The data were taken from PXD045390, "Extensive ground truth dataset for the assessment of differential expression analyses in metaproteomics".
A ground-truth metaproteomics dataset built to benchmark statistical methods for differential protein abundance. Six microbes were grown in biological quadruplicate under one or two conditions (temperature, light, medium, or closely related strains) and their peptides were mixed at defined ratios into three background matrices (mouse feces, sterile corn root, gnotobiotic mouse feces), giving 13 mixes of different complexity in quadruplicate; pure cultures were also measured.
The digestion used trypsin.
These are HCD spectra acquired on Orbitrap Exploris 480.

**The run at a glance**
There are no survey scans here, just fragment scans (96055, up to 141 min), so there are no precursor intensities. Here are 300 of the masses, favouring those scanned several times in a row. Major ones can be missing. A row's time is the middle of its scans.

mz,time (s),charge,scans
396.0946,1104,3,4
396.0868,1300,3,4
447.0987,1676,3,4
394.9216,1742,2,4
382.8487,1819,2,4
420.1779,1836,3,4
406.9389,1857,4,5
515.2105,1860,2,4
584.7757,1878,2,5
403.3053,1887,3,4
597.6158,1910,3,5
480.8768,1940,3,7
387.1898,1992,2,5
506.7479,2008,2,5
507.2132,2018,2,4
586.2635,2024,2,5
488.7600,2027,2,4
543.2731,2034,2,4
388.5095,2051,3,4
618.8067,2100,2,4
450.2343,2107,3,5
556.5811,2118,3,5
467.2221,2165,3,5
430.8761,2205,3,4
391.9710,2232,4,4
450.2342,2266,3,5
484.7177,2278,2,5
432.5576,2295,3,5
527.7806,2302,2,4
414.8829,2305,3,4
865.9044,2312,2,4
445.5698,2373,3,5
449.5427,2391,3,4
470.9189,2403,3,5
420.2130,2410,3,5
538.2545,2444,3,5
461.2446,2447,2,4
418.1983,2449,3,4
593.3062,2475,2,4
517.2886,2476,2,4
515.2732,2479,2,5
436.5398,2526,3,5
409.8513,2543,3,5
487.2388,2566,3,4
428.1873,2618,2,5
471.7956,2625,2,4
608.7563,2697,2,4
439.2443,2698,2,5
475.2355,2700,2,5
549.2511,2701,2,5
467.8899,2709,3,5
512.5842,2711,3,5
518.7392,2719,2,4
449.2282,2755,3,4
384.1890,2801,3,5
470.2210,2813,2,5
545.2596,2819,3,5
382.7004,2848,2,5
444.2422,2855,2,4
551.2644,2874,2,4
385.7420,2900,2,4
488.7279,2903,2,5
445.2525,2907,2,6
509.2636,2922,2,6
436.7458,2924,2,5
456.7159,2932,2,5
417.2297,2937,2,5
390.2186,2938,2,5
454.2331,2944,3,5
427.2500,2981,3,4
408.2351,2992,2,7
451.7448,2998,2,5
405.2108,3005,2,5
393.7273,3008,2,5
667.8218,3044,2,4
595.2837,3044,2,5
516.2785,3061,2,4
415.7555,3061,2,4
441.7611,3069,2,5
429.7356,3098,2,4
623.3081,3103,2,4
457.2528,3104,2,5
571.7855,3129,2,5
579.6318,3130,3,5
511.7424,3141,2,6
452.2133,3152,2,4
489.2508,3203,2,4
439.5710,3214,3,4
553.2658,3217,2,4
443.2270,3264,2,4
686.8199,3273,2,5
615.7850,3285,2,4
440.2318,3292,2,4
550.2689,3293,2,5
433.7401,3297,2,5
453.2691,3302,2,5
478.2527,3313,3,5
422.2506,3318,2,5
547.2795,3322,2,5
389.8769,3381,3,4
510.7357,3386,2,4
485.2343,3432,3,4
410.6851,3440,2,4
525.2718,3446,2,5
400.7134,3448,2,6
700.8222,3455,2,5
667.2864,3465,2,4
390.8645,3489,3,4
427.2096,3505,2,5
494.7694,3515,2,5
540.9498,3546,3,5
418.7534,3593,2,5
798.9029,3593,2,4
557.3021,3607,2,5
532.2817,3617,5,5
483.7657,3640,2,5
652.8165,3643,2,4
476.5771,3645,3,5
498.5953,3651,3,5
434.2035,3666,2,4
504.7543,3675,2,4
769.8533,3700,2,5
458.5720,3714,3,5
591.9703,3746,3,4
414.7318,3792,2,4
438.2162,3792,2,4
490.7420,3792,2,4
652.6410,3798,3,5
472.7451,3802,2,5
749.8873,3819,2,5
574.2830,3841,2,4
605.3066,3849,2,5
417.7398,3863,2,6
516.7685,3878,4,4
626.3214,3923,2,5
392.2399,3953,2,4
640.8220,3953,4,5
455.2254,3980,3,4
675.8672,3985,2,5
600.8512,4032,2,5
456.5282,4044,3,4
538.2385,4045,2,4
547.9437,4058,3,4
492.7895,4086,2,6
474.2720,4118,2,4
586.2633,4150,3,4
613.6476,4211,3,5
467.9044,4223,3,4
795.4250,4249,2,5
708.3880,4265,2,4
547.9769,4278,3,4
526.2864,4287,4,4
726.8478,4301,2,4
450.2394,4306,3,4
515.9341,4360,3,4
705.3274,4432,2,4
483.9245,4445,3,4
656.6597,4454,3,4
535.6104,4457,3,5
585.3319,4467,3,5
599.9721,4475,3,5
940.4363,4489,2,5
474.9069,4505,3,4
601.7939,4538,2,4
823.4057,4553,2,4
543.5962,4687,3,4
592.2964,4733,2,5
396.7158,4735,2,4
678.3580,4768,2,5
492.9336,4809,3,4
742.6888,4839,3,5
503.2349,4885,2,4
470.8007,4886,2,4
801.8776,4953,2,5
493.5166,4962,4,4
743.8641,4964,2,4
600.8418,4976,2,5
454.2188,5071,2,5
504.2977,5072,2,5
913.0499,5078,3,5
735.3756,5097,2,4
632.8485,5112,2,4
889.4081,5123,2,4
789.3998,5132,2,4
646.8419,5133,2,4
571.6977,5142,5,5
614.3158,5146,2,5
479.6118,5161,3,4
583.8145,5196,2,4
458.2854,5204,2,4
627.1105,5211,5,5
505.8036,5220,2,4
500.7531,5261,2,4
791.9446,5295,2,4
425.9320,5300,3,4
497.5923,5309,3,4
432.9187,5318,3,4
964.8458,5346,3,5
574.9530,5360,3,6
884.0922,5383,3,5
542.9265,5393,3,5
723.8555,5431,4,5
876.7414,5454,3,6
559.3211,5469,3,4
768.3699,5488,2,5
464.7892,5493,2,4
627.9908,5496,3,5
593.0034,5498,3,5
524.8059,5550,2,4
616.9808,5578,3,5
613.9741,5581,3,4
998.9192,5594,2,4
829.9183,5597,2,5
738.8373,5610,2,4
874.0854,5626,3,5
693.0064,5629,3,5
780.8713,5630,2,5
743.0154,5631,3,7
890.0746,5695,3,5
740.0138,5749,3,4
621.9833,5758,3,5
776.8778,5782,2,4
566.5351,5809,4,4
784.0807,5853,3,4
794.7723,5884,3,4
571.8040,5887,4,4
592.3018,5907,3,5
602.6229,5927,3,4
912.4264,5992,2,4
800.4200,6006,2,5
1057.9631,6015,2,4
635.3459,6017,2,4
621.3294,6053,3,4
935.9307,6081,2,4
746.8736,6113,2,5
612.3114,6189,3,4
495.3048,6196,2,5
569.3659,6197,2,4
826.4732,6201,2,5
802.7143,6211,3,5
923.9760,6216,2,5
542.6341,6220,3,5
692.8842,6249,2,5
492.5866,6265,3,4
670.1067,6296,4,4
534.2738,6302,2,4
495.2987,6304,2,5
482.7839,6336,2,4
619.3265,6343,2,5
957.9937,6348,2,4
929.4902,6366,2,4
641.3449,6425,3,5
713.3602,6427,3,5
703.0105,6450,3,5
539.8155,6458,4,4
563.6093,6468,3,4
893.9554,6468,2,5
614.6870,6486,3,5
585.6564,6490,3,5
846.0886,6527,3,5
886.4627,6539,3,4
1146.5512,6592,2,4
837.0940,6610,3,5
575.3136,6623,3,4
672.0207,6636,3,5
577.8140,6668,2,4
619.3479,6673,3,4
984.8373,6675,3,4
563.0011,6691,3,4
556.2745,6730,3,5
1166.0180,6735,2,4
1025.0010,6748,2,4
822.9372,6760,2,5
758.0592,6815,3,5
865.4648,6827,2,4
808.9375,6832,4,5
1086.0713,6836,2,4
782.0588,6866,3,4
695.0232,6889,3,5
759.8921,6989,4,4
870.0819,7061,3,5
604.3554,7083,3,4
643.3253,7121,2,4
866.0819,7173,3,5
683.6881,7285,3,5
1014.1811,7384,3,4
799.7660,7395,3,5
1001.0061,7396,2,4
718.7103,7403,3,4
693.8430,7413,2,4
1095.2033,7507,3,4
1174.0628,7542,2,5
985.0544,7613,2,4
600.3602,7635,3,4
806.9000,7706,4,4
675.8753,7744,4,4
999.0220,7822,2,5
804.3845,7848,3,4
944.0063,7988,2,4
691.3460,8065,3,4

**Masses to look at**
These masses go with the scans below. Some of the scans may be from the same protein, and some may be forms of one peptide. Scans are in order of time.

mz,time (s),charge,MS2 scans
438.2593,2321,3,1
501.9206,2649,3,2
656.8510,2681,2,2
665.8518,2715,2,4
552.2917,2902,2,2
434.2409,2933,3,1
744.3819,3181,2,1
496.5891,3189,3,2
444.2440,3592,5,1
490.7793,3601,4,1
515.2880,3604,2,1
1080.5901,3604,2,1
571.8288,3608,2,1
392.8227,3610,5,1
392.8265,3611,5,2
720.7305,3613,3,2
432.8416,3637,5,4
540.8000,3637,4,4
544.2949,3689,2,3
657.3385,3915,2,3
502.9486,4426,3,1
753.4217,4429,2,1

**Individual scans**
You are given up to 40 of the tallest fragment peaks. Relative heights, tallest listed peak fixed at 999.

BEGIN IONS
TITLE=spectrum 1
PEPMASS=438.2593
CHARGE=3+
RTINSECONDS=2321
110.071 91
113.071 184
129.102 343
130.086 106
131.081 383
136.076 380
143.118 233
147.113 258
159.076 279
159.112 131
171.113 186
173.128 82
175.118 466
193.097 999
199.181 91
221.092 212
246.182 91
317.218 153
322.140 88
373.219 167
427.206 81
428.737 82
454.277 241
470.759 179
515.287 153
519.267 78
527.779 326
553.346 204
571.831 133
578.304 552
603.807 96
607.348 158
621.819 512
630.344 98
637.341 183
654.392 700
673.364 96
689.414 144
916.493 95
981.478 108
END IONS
Rank 1: VAIIDKDGKPTR (confidence 0.99)
Interpreted peaks: a2 at 143.118 | b2 at 171.113 | y1 at 175.118 | y3 at 373.219 | y9^2 at 515.287 | y10^2 at 571.831 | y11^2 at 607.348 | y6 at 673.364 | y8 at 916.493

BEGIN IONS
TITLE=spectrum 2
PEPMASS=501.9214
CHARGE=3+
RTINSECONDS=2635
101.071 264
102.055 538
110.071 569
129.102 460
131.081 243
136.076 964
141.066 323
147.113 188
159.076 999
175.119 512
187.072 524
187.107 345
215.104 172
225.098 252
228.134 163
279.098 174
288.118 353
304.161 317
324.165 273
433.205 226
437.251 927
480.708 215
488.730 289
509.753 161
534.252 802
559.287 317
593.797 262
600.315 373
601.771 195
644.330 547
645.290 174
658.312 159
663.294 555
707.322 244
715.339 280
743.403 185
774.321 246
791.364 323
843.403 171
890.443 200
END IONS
Rank 1: TGEVVQVM(ox)PKEDR (confidence 0.99)
Interpreted peaks: Imm-Q at 101.071 | Imm-E at 102.055 | a2 at 131.081 | b2-18 at 141.066 | b2 at 159.076 | y1 at 175.119 | b3 at 288.118 | y8^2 at 509.753 | y9^2 at 559.287 | y10-17^2 at 600.315 | y5 at 644.330 | y6 at 791.364 | b8-17 at 843.403 | y7 at 890.443
Likely interfering peptide: HSVLYDQETEER, charge 3, m/z 502.57; its peaks: b2 at 225.098 | y2 at 304.161 | b3 at 324.165 | y3 at 433.205 | b4 at 437.251 | y4 at 534.252 | y5 at 663.294 | b6 at 715.339

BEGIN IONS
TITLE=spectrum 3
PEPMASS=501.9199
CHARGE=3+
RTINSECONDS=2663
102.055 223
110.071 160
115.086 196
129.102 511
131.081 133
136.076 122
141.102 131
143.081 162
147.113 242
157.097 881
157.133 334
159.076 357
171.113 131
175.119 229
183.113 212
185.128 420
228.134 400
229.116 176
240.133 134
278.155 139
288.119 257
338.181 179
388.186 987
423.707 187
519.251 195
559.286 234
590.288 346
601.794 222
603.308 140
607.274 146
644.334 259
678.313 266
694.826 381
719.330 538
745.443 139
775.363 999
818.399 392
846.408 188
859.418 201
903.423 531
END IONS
The same precursor as scan 2 and at about the same time. Recurring here: scan 2's b2, b3, y1, y5 and y9^2.
Rank 1: TGEVVQVM(ox)PKEDR (confidence 0.90)
Interpreted peaks: Imm-E at 102.055 | a2 at 131.081 | b2 at 159.076 | y1 at 175.119 | b3 at 288.119 | y9^2 at 559.286 | y5 at 644.334
Likely interfering peptide: VGAPAEAEMK, charge 2, m/z 501.75; its peaks: y1 at 147.113 | b2 at 157.097 | b3 at 228.134 | y2 at 278.155 | y5 at 607.274 | y6 at 678.313 | y7 at 775.363 | y9 at 903.423

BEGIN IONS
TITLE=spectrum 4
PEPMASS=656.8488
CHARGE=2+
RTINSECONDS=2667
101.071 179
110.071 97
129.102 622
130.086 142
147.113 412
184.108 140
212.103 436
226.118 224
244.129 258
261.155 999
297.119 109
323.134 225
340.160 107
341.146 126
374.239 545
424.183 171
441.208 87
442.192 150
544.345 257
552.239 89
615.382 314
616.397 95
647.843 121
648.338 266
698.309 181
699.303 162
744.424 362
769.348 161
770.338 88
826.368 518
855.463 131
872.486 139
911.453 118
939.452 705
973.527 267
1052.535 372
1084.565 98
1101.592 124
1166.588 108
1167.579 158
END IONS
Rank 1: QT(-h2o)QTQEAGIINK (confidence 0.90)
Interpreted peaks: a1 at 101.071 | y1-18 at 129.102 | y1-17 at 130.086 | y1 at 147.113 | a2 at 184.108 | b2 at 212.103 | y2-17 at 244.129 | y2 at 261.155 | b3-17 at 323.134 | b3 at 340.160 | y3 at 374.239 | b4-17 at 424.183 | b4 at 441.208 | y5 at 544.345 | b5-17 at 552.239 | y6 at 615.382 | parent-18^2 at 647.843 | parent-17^2 at 648.338 | b6 at 698.309 | y7 at 744.424 | b7 at 769.348 | b8 at 826.368 | y8-17 at 855.463 | y8 at 872.486 | a9 at 911.453 | b9 at 939.452 | y9 at 973.527 | b10 at 1052.535 | y10-17 at 1084.565 | y10 at 1101.592 | b11 at 1166.588

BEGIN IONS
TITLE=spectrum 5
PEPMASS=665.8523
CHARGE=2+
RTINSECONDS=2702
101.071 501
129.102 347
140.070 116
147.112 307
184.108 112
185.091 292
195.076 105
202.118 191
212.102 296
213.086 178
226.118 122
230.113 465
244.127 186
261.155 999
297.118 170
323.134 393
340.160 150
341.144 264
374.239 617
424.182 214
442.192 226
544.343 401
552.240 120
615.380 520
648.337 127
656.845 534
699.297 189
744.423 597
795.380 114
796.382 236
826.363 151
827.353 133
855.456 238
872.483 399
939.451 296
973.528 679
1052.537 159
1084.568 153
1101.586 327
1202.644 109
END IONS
Compared with scan 4, this peptide measures about 18.01 Da heavier. Recurring here: scan 4's y2, y3, y5, y6, y7, y8, y9 and y10. Moved by the same mass: scan 4's b2 to 230.113.
Rank 1: QTQTQEAGIINK (confidence 0.99)
Interpreted peaks: a1 at 101.071 | y1-18 at 129.102 | y1 at 147.112 | a2 at 202.118 | b2-18 at 212.102 | b2-17 at 213.086 | b2 at 230.113 | y2-17 at 244.127 | y2 at 261.155 | b3-18 at 340.160 | b3-17 at 341.144 | y3 at 374.239 | b4-17 at 442.192 | y5 at 544.343 | y6 at 615.380 | parent-18^2 at 656.845 | b6-17 at 699.297 | y7 at 744.423 | b8-18 at 826.363 | b8-17 at 827.353 | y8-17 at 855.456 | y8 at 872.483 | b9-18 at 939.451 | y9 at 973.528 | b10-18 at 1052.537 | y10-17 at 1084.568 | y10 at 1101.586 | y11 at 1202.644

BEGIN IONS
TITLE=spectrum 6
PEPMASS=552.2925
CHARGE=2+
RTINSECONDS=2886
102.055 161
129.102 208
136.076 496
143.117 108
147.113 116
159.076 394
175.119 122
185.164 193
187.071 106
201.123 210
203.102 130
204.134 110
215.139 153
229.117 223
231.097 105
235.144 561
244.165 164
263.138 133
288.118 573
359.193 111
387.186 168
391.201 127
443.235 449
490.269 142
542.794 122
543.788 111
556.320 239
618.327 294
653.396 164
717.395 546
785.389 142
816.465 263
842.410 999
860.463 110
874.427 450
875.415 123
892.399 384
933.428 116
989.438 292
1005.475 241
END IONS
Against scan 3, the neutral mass is about 400.17 Da lighter. Shared peaks include scan 3's b2 and b3. Moved by the same mass: scan 3's y5 to 244.165 (y2 here).
Rank 1: TGEVVQVM(ox)PK (confidence 0.99)
Interpreted peaks: Imm-E at 102.055 | y1-18 at 129.102 | y1 at 147.113 | b2 at 159.076 | y2 at 244.165 | b3 at 288.118 | a4 at 359.193 | b4 at 387.186 | y3 at 391.201 | y4 at 490.269 | y5 at 618.327 | y6-64 at 653.396 | y6 at 717.395 | y7 at 816.465 | b8-18 at 842.410
Likely interfering peptide: VYGNDLPNGR, charge 2, m/z 552.77; its peaks: y1 at 175.119 | b2 at 263.138 | y4 at 443.235 | y5 at 556.320 | y7 at 785.389 | y9 at 1005.475

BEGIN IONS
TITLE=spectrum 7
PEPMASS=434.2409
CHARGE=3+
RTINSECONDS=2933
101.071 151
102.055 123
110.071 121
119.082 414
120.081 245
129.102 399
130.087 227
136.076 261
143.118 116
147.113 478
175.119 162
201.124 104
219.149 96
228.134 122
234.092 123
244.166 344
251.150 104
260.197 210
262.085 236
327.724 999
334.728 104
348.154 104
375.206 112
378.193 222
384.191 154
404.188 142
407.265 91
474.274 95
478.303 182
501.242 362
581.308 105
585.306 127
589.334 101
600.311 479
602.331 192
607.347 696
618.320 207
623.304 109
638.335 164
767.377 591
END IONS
Rank 1: GRTGEVVQVMPK (confidence 0.99)
Interpreted peaks: Imm-Q at 101.071 | Imm-E at 102.055 | y1-18 at 129.102 | y1-17 at 130.087 | y1 at 147.113 | y2 at 244.166 | y3 at 375.206 | y4 at 474.274 | b5 at 501.242 | y5-17 at 585.306 | b6 at 600.311 | y5 at 602.331
Likely interfering peptide: TC(cam)EAFIK, charge 2, m/z 434.71; its peaks: y2 at 260.197 | b2 at 262.085 | y3 at 407.265 | y4 at 478.303 | y5 at 607.347 | y6 at 767.377

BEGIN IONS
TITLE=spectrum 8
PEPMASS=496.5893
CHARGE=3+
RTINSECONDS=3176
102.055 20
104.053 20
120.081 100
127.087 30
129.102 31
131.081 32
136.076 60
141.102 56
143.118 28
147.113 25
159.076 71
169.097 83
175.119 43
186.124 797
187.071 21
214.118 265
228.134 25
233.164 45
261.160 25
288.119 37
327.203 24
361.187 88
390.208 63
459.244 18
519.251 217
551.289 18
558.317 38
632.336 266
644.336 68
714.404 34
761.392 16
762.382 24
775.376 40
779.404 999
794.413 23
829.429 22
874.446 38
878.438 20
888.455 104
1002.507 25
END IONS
Against scan 3, the neutral mass is about 15.99 Da lighter. The peaks in common include scan 3's b2, b3, y1 and y5. Moved by the same mass, divided by the ion's charge: that scan's y9^2 to 551.289.
Rank 1: TGEVVQVMPKEDR (confidence 0.90)
Interpreted peaks: Imm-E at 102.055 | Imm-M at 104.053 | a2 at 131.081 | b2 at 159.076 | y1 at 175.119 | b3 at 288.119 | y9^2 at 551.289 | y5 at 644.336 | y6 at 775.376 | y7 at 874.446 | y8 at 1002.507
Likely interfering peptide: NVFIEQSR, charge 2, m/z 496.76; its peaks: b2 at 214.118 | b3 at 361.187 | y3 at 390.208 | y4 at 519.251 | y5 at 632.336 | y6 at 779.404

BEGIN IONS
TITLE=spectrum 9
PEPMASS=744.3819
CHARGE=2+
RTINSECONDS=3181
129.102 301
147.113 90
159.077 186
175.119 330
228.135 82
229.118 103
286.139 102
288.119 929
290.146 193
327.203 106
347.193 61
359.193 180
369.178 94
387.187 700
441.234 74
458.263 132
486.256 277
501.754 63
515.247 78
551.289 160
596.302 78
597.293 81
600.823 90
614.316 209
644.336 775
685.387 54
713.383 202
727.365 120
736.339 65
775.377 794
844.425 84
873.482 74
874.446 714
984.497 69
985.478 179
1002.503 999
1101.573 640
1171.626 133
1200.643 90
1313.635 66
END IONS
Same neutral mass as scan 8, at another charge and at about the same time. The peaks in common include scan 8's b2, b3, y1, y5, y6, y7, y8 and y9^2.
Rank 1: TGEVVQVMPKEDR (confidence 0.99)
Interpreted peaks: b2 at 159.077 | y1 at 175.119 | internal VQ at 228.135 | internal EV at 229.118 | internal GEV at 286.139 | b3 at 288.119 | y2 at 290.146 | internal VVQ at 327.203 | a4 at 359.193 | b4-18 at 369.178 | b4 at 387.187 | a5 at 458.263 | b5 at 486.256 | y8^2 at 501.754 | y9^2 at 551.289 | b6-18 at 596.302 | b6-17 at 597.293 | y10^2 at 600.823 | b6 at 614.316 | y5 at 644.336 | a7 at 685.387 | b7 at 713.383 | y6 at 775.377 | b8 at 844.425 | y7 at 874.446 | y8-18 at 984.497 | y8-17 at 985.478 | y8 at 1002.503 | y9 at 1101.573 | y10 at 1200.643 | b12 at 1313.635

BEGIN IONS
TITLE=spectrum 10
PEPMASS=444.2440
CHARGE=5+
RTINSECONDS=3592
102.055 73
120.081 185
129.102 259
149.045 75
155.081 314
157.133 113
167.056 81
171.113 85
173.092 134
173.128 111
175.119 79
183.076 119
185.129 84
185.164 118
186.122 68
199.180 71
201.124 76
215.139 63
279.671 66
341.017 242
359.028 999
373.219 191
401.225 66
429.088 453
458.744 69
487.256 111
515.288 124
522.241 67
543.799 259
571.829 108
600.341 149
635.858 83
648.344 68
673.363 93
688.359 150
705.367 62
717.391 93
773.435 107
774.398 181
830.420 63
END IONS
Rank 1: EAPVHLSNVAIIDK(cam)DGKPTR (confidence 0.30); EAPVHLSNVAIID(cam)KDGKPTR (confidence 0.05)
Same sequence; the site is what is uncertain.
Interpreted peaks (first sequence): a1 at 102.055 | a2 at 173.092 | y1 at 175.119 | b2-18 at 183.076 | y5^2 at 279.671 | y3 at 373.219 | y8^2 at 487.256 | y9^2 at 543.799 | y10^2 at 600.341 | y11^2 at 635.858 | internal PVHLSN at 648.344 | y6 at 673.363 | b8-18 at 830.420

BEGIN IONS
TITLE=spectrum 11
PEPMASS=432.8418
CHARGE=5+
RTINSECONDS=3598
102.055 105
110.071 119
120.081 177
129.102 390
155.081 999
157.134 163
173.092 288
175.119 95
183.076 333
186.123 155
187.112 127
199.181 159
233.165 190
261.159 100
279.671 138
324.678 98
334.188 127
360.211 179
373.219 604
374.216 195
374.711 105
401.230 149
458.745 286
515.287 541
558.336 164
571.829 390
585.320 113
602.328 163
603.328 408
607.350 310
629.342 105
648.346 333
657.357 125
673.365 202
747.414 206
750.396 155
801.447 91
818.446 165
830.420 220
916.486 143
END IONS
Compared with scan 1, the neutral mass is about 847.42 Da heavier. Shared peaks include that scan's y1, y3, y6, y8, y9^2, y10^2 and y11^2.
Rank 1: EAPVHLSNVAIIDKDGKPTR (confidence 0.90)
Interpreted peaks: a1 at 102.055 | Imm-H at 110.071 | a2 at 173.092 | y1 at 175.119 | b2-18 at 183.076 | internal GK at 186.123 | y3^2 at 187.112 | y5^2 at 279.671 | internal PVH at 334.188 | y3 at 373.219 | y7^2 at 401.230 | y8^2 at 458.745 | y9^2 at 515.287 | y5 at 558.336 | y10^2 at 571.829 | y11^2 at 607.350 | b6-18 at 629.342 | internal PVHLSN at 648.346 | y6 at 673.365 | y7 at 801.447 | b8-18 at 830.420 | y8 at 916.486

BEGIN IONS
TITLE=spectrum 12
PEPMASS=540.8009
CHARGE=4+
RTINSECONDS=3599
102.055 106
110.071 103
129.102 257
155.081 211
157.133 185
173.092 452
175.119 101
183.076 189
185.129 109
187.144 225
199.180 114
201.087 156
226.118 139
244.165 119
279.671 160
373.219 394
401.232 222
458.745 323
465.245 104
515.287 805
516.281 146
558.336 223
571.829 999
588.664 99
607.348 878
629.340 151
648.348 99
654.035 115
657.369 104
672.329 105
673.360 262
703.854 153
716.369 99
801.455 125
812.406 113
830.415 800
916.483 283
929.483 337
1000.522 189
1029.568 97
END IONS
Same neutral mass as scan 11, at another charge and at about the same time. Recurring here: that scan's y6, y7, y7^2, y8, y8^2, y9^2, y10^2 and y11^2.
Rank 1: EAPVHLSNVAIIDKDGKPTR (confidence 0.99)
Interpreted peaks: a1 at 102.055 | Imm-H at 110.071 | internal AI-28 at 157.133 | a2 at 173.092 | y1 at 175.119 | b2-18 at 183.076 | internal AI at 185.129 | b2 at 201.087 | y5^2 at 279.671 | y3 at 373.219 | y7^2 at 401.232 | y8^2 at 458.745 | b9-18^2 at 465.245 | y9^2 at 515.287 | y5 at 558.336 | y10^2 at 571.829 | y16^3 at 588.664 | y11^2 at 607.348 | b6-18 at 629.340 | internal PVHLSN at 648.348 | y18^3 at 654.035 | y6 at 673.360 | b7-18 at 716.369 | y7 at 801.455 | b8-18 at 830.415 | y8 at 916.483 | b9-18 at 929.483 | b10-18 at 1000.522 | y9 at 1029.568

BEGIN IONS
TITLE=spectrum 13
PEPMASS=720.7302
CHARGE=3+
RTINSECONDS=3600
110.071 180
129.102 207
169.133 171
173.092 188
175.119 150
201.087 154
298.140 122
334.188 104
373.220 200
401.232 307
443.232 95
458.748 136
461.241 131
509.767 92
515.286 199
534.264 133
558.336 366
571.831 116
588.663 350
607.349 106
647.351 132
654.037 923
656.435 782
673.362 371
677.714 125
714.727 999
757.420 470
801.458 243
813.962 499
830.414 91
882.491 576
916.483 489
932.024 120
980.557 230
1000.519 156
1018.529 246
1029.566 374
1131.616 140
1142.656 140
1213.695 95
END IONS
The same neutral mass as scan 11, in a different charge state and at about the same time. Recurring here: that scan's y6, y7, y7^2, y8, y8^2, y9^2, y10^2 and y11^2.
Rank 1: EAPVHLSNVAIIDKDGKPTR (confidence 0.99)
Interpreted peaks: Imm-H at 110.071 | a2 at 173.092 | y1 at 175.119 | b2 at 201.087 | b3 at 298.140 | internal PVH at 334.188 | y3 at 373.220 | y7^2 at 401.232 | y8^2 at 458.748 | b10^2 at 509.767 | y9^2 at 515.286 | b5 at 534.264 | y5 at 558.336 | y10^2 at 571.831 | y11^2 at 607.349 | b6 at 647.351 | y18^3 at 654.037 | y6 at 673.362 | y19^3 at 677.714 | parent-18^3 at 714.727 | y14^2 at 757.420 | y7 at 801.458 | y15^2 at 813.962 | b8-18 at 830.414 | y16^2 at 882.491 | y8 at 916.483 | y17^2 at 932.024 | y18^2 at 980.557 | b10-18 at 1000.519 | b10 at 1018.529 | y9 at 1029.566 | b11 at 1131.616 | y10 at 1142.656 | y11 at 1213.695

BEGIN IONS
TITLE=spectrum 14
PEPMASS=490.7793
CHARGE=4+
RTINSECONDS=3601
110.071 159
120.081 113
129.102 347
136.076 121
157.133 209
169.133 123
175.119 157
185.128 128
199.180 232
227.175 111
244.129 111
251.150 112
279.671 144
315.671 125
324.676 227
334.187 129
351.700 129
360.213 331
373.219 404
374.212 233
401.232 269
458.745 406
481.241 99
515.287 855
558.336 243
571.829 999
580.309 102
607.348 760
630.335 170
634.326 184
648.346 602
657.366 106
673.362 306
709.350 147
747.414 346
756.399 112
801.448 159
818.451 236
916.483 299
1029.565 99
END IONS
Compared with scan 13, this peptide measures about 200.08 Da lighter. The peaks in common include that scan's y6, y7^2, y8, y8^2, y9, y9^2, y10^2 and y11^2. Moved by the same mass: that scan's b5 to 334.187 (b3 here), b10 to 818.451 (b8 here).
Rank 1: PVHLSNVAIIDKDGKPTR (confidence 0.99)
Interpreted peaks: Imm-H at 110.071 | internal AI-28 at 157.133 | a2 at 169.133 | y1 at 175.119 | internal AI at 185.128 | internal II-28 at 199.180 | internal II at 227.175 | internal DK at 244.129 | internal HL at 251.150 | y5^2 at 279.671 | b6-18^2 at 315.671 | b6^2 at 324.676 | b3 at 334.187 | y3 at 373.219 | b7^2 at 374.212 | y7^2 at 401.232 | y8^2 at 458.745 | y9^2 at 515.287 | y5 at 558.336 | y10^2 at 571.829 | y11^2 at 607.348 | b6-18 at 630.335 | b6 at 648.346 | y6 at 673.362 | b7 at 747.414 | b8 at 818.451 | y8 at 916.483 | y9 at 1029.565

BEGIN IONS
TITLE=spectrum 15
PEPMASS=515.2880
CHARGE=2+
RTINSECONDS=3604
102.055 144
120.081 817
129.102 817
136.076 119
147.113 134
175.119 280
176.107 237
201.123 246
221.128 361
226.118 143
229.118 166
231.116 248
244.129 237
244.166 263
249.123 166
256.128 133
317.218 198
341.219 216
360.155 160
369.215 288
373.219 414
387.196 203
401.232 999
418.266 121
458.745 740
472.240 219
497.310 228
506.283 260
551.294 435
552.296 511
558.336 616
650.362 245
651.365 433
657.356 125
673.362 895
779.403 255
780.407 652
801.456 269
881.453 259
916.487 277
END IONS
Against scan 1, the neutral mass is about 283.19 Da lighter. The peaks in common include that scan's y1, y3, y6 and y8.
Rank 1: IDKDGKPTR (confidence 0.99)
Interpreted peaks: y1 at 175.119 | a2 at 201.123 | b2 at 229.118 | internal DK at 244.129 | b5-18^2 at 256.128 | y3 at 373.219 | y7^2 at 401.232 | y8^2 at 458.745 | b4 at 472.240 | parent-18^2 at 506.283 | y5 at 558.336 | b6 at 657.356 | y6 at 673.362 | y7 at 801.456 | y8 at 916.487

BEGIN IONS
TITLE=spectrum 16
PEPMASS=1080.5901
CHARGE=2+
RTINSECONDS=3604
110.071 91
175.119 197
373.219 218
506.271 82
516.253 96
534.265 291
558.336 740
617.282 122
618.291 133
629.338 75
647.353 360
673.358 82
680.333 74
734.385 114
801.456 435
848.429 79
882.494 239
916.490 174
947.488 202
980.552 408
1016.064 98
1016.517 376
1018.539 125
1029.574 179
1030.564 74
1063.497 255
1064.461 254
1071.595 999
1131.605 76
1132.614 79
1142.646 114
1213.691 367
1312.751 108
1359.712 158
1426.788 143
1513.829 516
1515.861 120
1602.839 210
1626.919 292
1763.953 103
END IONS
Same neutral mass as scan 13, in a different charge state and at about the same time. Recurring here: that scan's y6, y7, y8, y9, y10, y11, y16^2 and y18^2.
Rank 1: EAPVHLSNVAIIDKDGKPTR (confidence 0.99)
Interpreted peaks: Imm-H at 110.071 | y1 at 175.119 | y3 at 373.219 | a5 at 506.271 | b5-18 at 516.253 | b5 at 534.265 | y5 at 558.336 | b6-18 at 629.338 | b6 at 647.353 | y6 at 673.358 | b7 at 734.385 | y7 at 801.456 | b8 at 848.429 | y16^2 at 882.494 | y8 at 916.490 | b9 at 947.488 | y18^2 at 980.552 | y19^2 at 1016.064 | b10 at 1018.539 | y9 at 1029.574 | parent-18^2 at 1071.595 | b11 at 1131.605 | b11 M+1 at 1132.614 | y10 at 1142.646 | y11 at 1213.691 | y12 at 1312.751 | b13 at 1359.712 | y13 at 1426.788 | y14 at 1513.829 | b15 at 1602.839 | y15 at 1626.919 | y16 at 1763.953

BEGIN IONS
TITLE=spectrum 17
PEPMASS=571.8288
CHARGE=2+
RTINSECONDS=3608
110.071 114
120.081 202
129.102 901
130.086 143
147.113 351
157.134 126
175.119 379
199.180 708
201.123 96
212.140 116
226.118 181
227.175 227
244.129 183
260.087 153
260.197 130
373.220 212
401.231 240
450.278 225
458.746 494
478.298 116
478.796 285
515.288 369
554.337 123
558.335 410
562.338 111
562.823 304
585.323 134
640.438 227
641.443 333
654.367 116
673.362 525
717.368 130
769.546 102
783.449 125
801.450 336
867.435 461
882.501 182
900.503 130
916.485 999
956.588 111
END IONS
Against scan 15, this peptide measures about 113.08 Da heavier. Recurring here: scan 15's y1, y3, y5, y6, y7, y7^2, y8 and y8^2. Moved by the same mass: scan 15's b4 to 585.323 (b5 here).
Rank 1: IIDKDGKPTR (confidence 0.99)
Interpreted peaks: y1 at 175.119 | a2 at 199.180 | b2 at 227.175 | internal DK at 244.129 | y3 at 373.220 | y7^2 at 401.231 | y8^2 at 458.746 | y9^2 at 515.288 | y5 at 558.335 | parent-18^2 at 562.823 | b5 at 585.323 | y6 at 673.362 | y7-18 at 783.449 | y7 at 801.450 | y8 at 916.485

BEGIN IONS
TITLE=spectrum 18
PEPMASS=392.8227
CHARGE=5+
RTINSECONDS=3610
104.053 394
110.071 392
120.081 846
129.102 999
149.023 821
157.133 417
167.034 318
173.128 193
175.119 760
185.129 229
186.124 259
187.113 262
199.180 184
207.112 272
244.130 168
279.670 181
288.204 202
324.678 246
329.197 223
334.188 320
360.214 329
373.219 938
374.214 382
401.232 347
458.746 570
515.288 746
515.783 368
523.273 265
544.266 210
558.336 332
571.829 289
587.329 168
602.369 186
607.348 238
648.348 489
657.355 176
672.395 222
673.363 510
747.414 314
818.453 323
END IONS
The same neutral mass as scan 14, in a different charge state and at about the same time. The peaks in common include scan 14's y5, y5^2, y6, y7^2, y8^2, y9^2, y10^2 and y11^2.
Rank 1: PVHLSNVAIIDKDGKPTR (confidence 0.99)
Interpreted peaks: Imm-H at 110.071 | internal AI-28 at 157.133 | y1 at 175.119 | internal AI at 185.129 | internal GK at 186.124 | y3^2 at 187.113 | internal DK at 244.130 | y5^2 at 279.670 | b6^2 at 324.678 | b3 at 334.188 | y3 at 373.219 | b7^2 at 374.214 | y7^2 at 401.232 | y8^2 at 458.746 | y9^2 at 515.288 | y5 at 558.336 | y10^2 at 571.829 | y11^2 at 607.348 | b6 at 648.348 | y6 at 673.363 | b7 at 747.414 | b8 at 818.453

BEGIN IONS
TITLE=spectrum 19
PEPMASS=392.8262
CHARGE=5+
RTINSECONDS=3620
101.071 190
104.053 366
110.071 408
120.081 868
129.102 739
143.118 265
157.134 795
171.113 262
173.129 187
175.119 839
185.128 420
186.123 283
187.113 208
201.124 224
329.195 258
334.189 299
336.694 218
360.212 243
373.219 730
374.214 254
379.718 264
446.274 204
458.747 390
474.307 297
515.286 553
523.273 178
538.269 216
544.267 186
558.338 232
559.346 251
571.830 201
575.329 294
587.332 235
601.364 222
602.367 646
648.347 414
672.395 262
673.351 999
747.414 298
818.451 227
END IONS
The same neutral mass as scan 14, in a different charge state and at about the same time. Shared peaks include that scan's b7^2, b8, y1, y3, y5, y8^2, y9^2 and y10^2.
Rank 1: PVHLSNVAIIDKDGKPTR (confidence 0.99)
Interpreted peaks: Imm-H at 110.071 | internal VA-28 at 143.118 | internal AI-28 at 157.134 | internal VA at 171.113 | internal LS-28 at 173.129 | y1 at 175.119 | internal AI at 185.128 | internal GK at 186.123 | y3^2 at 187.113 | internal LS at 201.124 | b3 at 334.189 | y3 at 373.219 | b7^2 at 374.214 | y8^2 at 458.747 | y9^2 at 515.286 | y5 at 558.338 | y10^2 at 571.830 | b6 at 648.347 | b7 at 747.414 | b8 at 818.451

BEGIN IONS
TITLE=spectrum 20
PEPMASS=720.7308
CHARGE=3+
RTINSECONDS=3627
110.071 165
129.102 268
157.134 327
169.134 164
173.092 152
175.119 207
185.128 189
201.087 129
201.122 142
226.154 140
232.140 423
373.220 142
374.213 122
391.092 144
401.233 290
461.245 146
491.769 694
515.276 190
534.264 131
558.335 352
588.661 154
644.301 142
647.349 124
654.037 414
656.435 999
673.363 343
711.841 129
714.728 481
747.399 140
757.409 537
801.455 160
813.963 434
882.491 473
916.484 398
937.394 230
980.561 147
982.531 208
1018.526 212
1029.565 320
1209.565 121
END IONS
The same precursor as scan 13 and at about the same time. Recurring here: that scan's y7^2, y8, y9, y14^2, y15^2, y16^2, y18^2 and y18^3.
Rank 1: EAPVHLSNVAIIDKDGKPTR (confidence 0.99)
Interpreted peaks: Imm-H at 110.071 | internal AI-28 at 157.134 | a2 at 173.092 | y1 at 175.119 | internal AI at 185.128 | b2 at 201.087 | internal LS at 201.122 | internal KP at 226.154 | y3 at 373.220 | y7^2 at 401.233 | b5 at 534.264 | y5 at 558.335 | b6 at 647.349 | y18^3 at 654.037 | y6 at 673.363 | parent-18^3 at 714.728 | y14^2 at 757.409 | y7 at 801.455 | y15^2 at 813.963 | y16^2 at 882.491 | y8 at 916.484 | y18^2 at 980.561 | b10 at 1018.526 | y9 at 1029.565

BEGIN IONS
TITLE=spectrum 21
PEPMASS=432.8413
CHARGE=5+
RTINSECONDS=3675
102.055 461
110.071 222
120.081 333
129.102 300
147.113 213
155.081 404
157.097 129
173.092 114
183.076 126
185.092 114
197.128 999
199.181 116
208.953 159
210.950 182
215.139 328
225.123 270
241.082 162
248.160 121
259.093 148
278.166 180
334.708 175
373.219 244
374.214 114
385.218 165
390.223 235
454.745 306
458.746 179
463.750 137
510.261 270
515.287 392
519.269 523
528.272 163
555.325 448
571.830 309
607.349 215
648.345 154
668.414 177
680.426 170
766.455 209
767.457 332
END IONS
The same neutral mass as scan 13, in a different charge state. Shared peaks include that scan's y3, y8^2, y9^2, y10^2 and y11^2.
Rank 1: EAPVHLSNVAIIDKDGKPTR (confidence 0.90)
Interpreted peaks: a1 at 102.055 | Imm-H at 110.071 | a2 at 173.092 | b2-18 at 183.076 | y6^3 at 225.123 | y3 at 373.219 | y8^2 at 458.746 | y9^2 at 515.287 | y10^2 at 571.830 | y11^2 at 607.349 | internal PVHLSN at 648.345

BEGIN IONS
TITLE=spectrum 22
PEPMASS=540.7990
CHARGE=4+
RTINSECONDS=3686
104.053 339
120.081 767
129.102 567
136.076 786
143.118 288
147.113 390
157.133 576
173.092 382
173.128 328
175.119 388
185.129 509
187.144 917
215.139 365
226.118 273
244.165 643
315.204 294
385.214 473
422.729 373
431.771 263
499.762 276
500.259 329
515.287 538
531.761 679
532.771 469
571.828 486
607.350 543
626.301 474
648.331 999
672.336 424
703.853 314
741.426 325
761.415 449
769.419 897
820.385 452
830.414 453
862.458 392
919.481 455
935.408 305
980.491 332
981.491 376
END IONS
The same neutral mass as scan 13, at another charge. Recurring here: that scan's y1, y9^2, y10^2 and y11^2.
Rank 1: EAPVHLSNVAIIDKDGKPTR (confidence 0.60)
Interpreted peaks: a2 at 173.092 | y1 at 175.119 | y9^2 at 515.287 | y10^2 at 571.828 | y11^2 at 607.350 | b8-18 at 830.414
Likely interfering peptide: YGTLSDTIGR, charge 2, m/z 541.78; its peaks: y6 at 648.331 | y7 at 761.415 | y8 at 862.458 | y9 at 919.481

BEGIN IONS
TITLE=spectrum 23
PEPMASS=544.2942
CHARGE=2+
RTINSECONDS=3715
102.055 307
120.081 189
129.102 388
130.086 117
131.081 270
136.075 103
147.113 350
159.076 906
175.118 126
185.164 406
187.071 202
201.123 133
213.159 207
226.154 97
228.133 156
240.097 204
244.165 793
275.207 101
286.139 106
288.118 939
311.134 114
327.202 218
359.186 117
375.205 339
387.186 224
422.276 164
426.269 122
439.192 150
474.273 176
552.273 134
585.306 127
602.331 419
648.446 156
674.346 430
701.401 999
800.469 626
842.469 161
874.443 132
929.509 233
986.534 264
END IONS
Against scan 6, this peptide measures about 16.00 Da lighter. Shared peaks include that scan's b2, b3, b4, y1 and y2. Shifted by that mass: that scan's y3 to 375.205, y4 to 474.273, y5 to 602.331, y6 to 701.401, y7 to 800.469.
Rank 1: TGEVVQVMPK (confidence 0.99)
Interpreted peaks: Imm-E at 102.055 | y1-18 at 129.102 | y1-17 at 130.086 | a2 at 131.081 | y1 at 147.113 | b2 at 159.076 | internal GE at 187.071 | y2-18 at 226.154 | internal VQ at 228.133 | y2 at 244.165 | internal GEV at 286.139 | b3 at 288.118 | internal VVQ at 327.202 | y3 at 375.205 | b4 at 387.186 | internal VVQV at 426.269 | y4 at 474.273 | y5-17 at 585.306 | y5 at 602.331 | y6 at 701.401 | y7 at 800.469 | y8 at 929.509 | y9 at 986.534

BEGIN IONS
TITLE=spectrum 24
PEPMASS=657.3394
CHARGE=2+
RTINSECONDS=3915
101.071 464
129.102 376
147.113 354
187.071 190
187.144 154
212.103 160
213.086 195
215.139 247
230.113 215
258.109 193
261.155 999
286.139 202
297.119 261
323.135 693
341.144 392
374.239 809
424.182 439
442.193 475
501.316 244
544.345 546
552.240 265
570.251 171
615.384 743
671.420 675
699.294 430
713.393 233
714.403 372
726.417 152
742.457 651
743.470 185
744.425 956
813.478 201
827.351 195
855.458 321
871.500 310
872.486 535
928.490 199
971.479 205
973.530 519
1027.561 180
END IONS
Relative to scan 5, this peptide measures about 17.03 Da lighter. Recurring here: that scan's y1, y2, y3, y5, y6, y7, y8 and y9. Shifted by that mass: that scan's b2 to 213.086.
Rank 1: (pyro)-QTQTQEAGIINK (confidence 0.99)
Interpreted peaks: Imm-Q at 101.071 | y1-18 at 129.102 | y1 at 147.113 | internal TQ-18 at 212.103 | b2 at 213.086 | internal TQ at 230.113 | internal QE at 258.109 | y2 at 261.155 | b3-18 at 323.135 | b3 at 341.144 | y3 at 374.239 | b4-18 at 424.182 | b4 at 442.193 | y5 at 544.345 | b5-18 at 552.240 | b5 at 570.251 | y6 at 615.384 | b6 at 699.294 | y7-18 at 726.417 | y7 at 744.425 | b8 at 827.351 | y8-17 at 855.458 | y8 at 872.486 | y9 at 973.530

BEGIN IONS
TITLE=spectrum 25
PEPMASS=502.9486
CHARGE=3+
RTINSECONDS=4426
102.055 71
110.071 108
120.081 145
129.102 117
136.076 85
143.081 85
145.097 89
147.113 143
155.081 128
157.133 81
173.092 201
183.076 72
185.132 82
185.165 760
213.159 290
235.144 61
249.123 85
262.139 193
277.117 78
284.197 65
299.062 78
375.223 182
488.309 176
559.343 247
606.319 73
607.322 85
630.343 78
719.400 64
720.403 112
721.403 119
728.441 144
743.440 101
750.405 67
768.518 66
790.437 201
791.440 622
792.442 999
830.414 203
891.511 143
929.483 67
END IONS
Rank 1: EAPVHLSNVAIIDK selected as M+1 (confidence 0.90)
Interpreted peaks: a1 at 102.055 | Imm-H at 110.071 | y1-18 at 129.102 | y1 at 147.113 | a2 at 173.092 | b2-18 at 183.076 | y2 at 262.139 | internal VAI at 284.197 | y3 at 375.223 | y4 at 488.309 | y5 at 559.343 | b8-18 at 830.414 | b9-18 at 929.483

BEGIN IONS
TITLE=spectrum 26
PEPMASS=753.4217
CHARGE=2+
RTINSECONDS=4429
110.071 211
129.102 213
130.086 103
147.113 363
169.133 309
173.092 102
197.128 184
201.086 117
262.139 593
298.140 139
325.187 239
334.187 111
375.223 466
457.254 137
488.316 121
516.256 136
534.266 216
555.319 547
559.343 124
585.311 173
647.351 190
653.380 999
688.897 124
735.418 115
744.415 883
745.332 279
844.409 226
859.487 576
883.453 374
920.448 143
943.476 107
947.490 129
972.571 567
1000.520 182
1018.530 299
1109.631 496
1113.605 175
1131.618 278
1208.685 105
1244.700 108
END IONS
Compared with scan 16, this peptide measures about 654.34 Da lighter. The peaks in common include that scan's b5, b6, b9, b10 and b11. Moved by the same mass, divided by the ion's charge: scan 16's y11 to 559.343 (y5 here), y14 to 859.487 (y8 here), y15 to 972.571 (y9 here), y16 to 1109.631 (y10 here), y16^2 to 555.319 (y10^2 here).
Rank 1: EAPVHLSNVAIIDK (confidence 0.99)
Interpreted peaks: Imm-H at 110.071 | y1-18 at 129.102 | y1-17 at 130.086 | y1 at 147.113 | internal PV-28 at 169.133 | a2 at 173.092 | internal PV at 197.128 | b2 at 201.086 | y2 at 262.139 | b3 at 298.140 | internal PVH at 334.187 | y3 at 375.223 | b5-18 at 516.256 | b5 at 534.266 | y10^2 at 555.319 | y5 at 559.343 | b6 at 647.351 | y12^2 at 653.380 | y13^2 at 688.897 | parent-18^2 at 744.415 | y8 at 859.487 | b9 at 947.490 | y9 at 972.571 | b10-18 at 1000.520 | b10 at 1018.530 | y10 at 1109.631 | b11-18 at 1113.605 | b11 at 1131.618 | b12 at 1244.700

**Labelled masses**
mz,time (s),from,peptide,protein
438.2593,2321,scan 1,VAIIDKDGKPTR,rplX
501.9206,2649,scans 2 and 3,TGEVVQVM(ox)PKEDR,rplX
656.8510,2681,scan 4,QT(-h2o)QTQEAGIINK,rplX
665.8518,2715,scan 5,QTQTQEAGIINK,rplX
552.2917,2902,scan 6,TGEVVQVM(ox)PK,rplX
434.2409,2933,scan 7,GRTGEVVQVMPK,rplX
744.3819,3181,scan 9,TGEVVQVMPKEDR,rplX
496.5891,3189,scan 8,TGEVVQVMPKEDR,rplX
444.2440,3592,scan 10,EAPVHLSNVAIIDK(cam)DGKPTR (only a guess),"rplX, if the peptide is right"
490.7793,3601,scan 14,PVHLSNVAIIDKDGKPTR,rplX
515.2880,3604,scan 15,IDKDGKPTR,rplX
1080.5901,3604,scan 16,EAPVHLSNVAIIDKDGKPTR,rplX
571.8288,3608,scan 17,IIDKDGKPTR,rplX
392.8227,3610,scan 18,PVHLSNVAIIDKDGKPTR,rplX
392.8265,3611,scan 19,PVHLSNVAIIDKDGKPTR,rplX
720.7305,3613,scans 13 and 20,EAPVHLSNVAIIDKDGKPTR,rplX
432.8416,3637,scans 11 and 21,EAPVHLSNVAIIDKDGKPTR,rplX
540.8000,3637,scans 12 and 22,EAPVHLSNVAIIDKDGKPTR,rplX
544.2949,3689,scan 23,TGEVVQVMPK,rplX
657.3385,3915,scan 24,(pyro)-QTQTQEAGIINK,rplX
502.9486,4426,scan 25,EAPVHLSNVAIIDK selected as M+1,rplX
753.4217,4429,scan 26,EAPVHLSNVAIIDK,rplX

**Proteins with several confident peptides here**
- Scans 1, 2, 3, 4, 5, 6, 7, 8, 9, 11, 12, 13, 14, 15, 16, 17, 18, 19, 20, 21, 23, 24, 25 and 26: 10 peptides of Large ribosomal subunit protein uL24 (rplX, Q1MID0, Rhizobium johnstonii). These scans cover residues 19-33 and 48-79 of its 102 residues. Scans 10 and 22 may belong here too.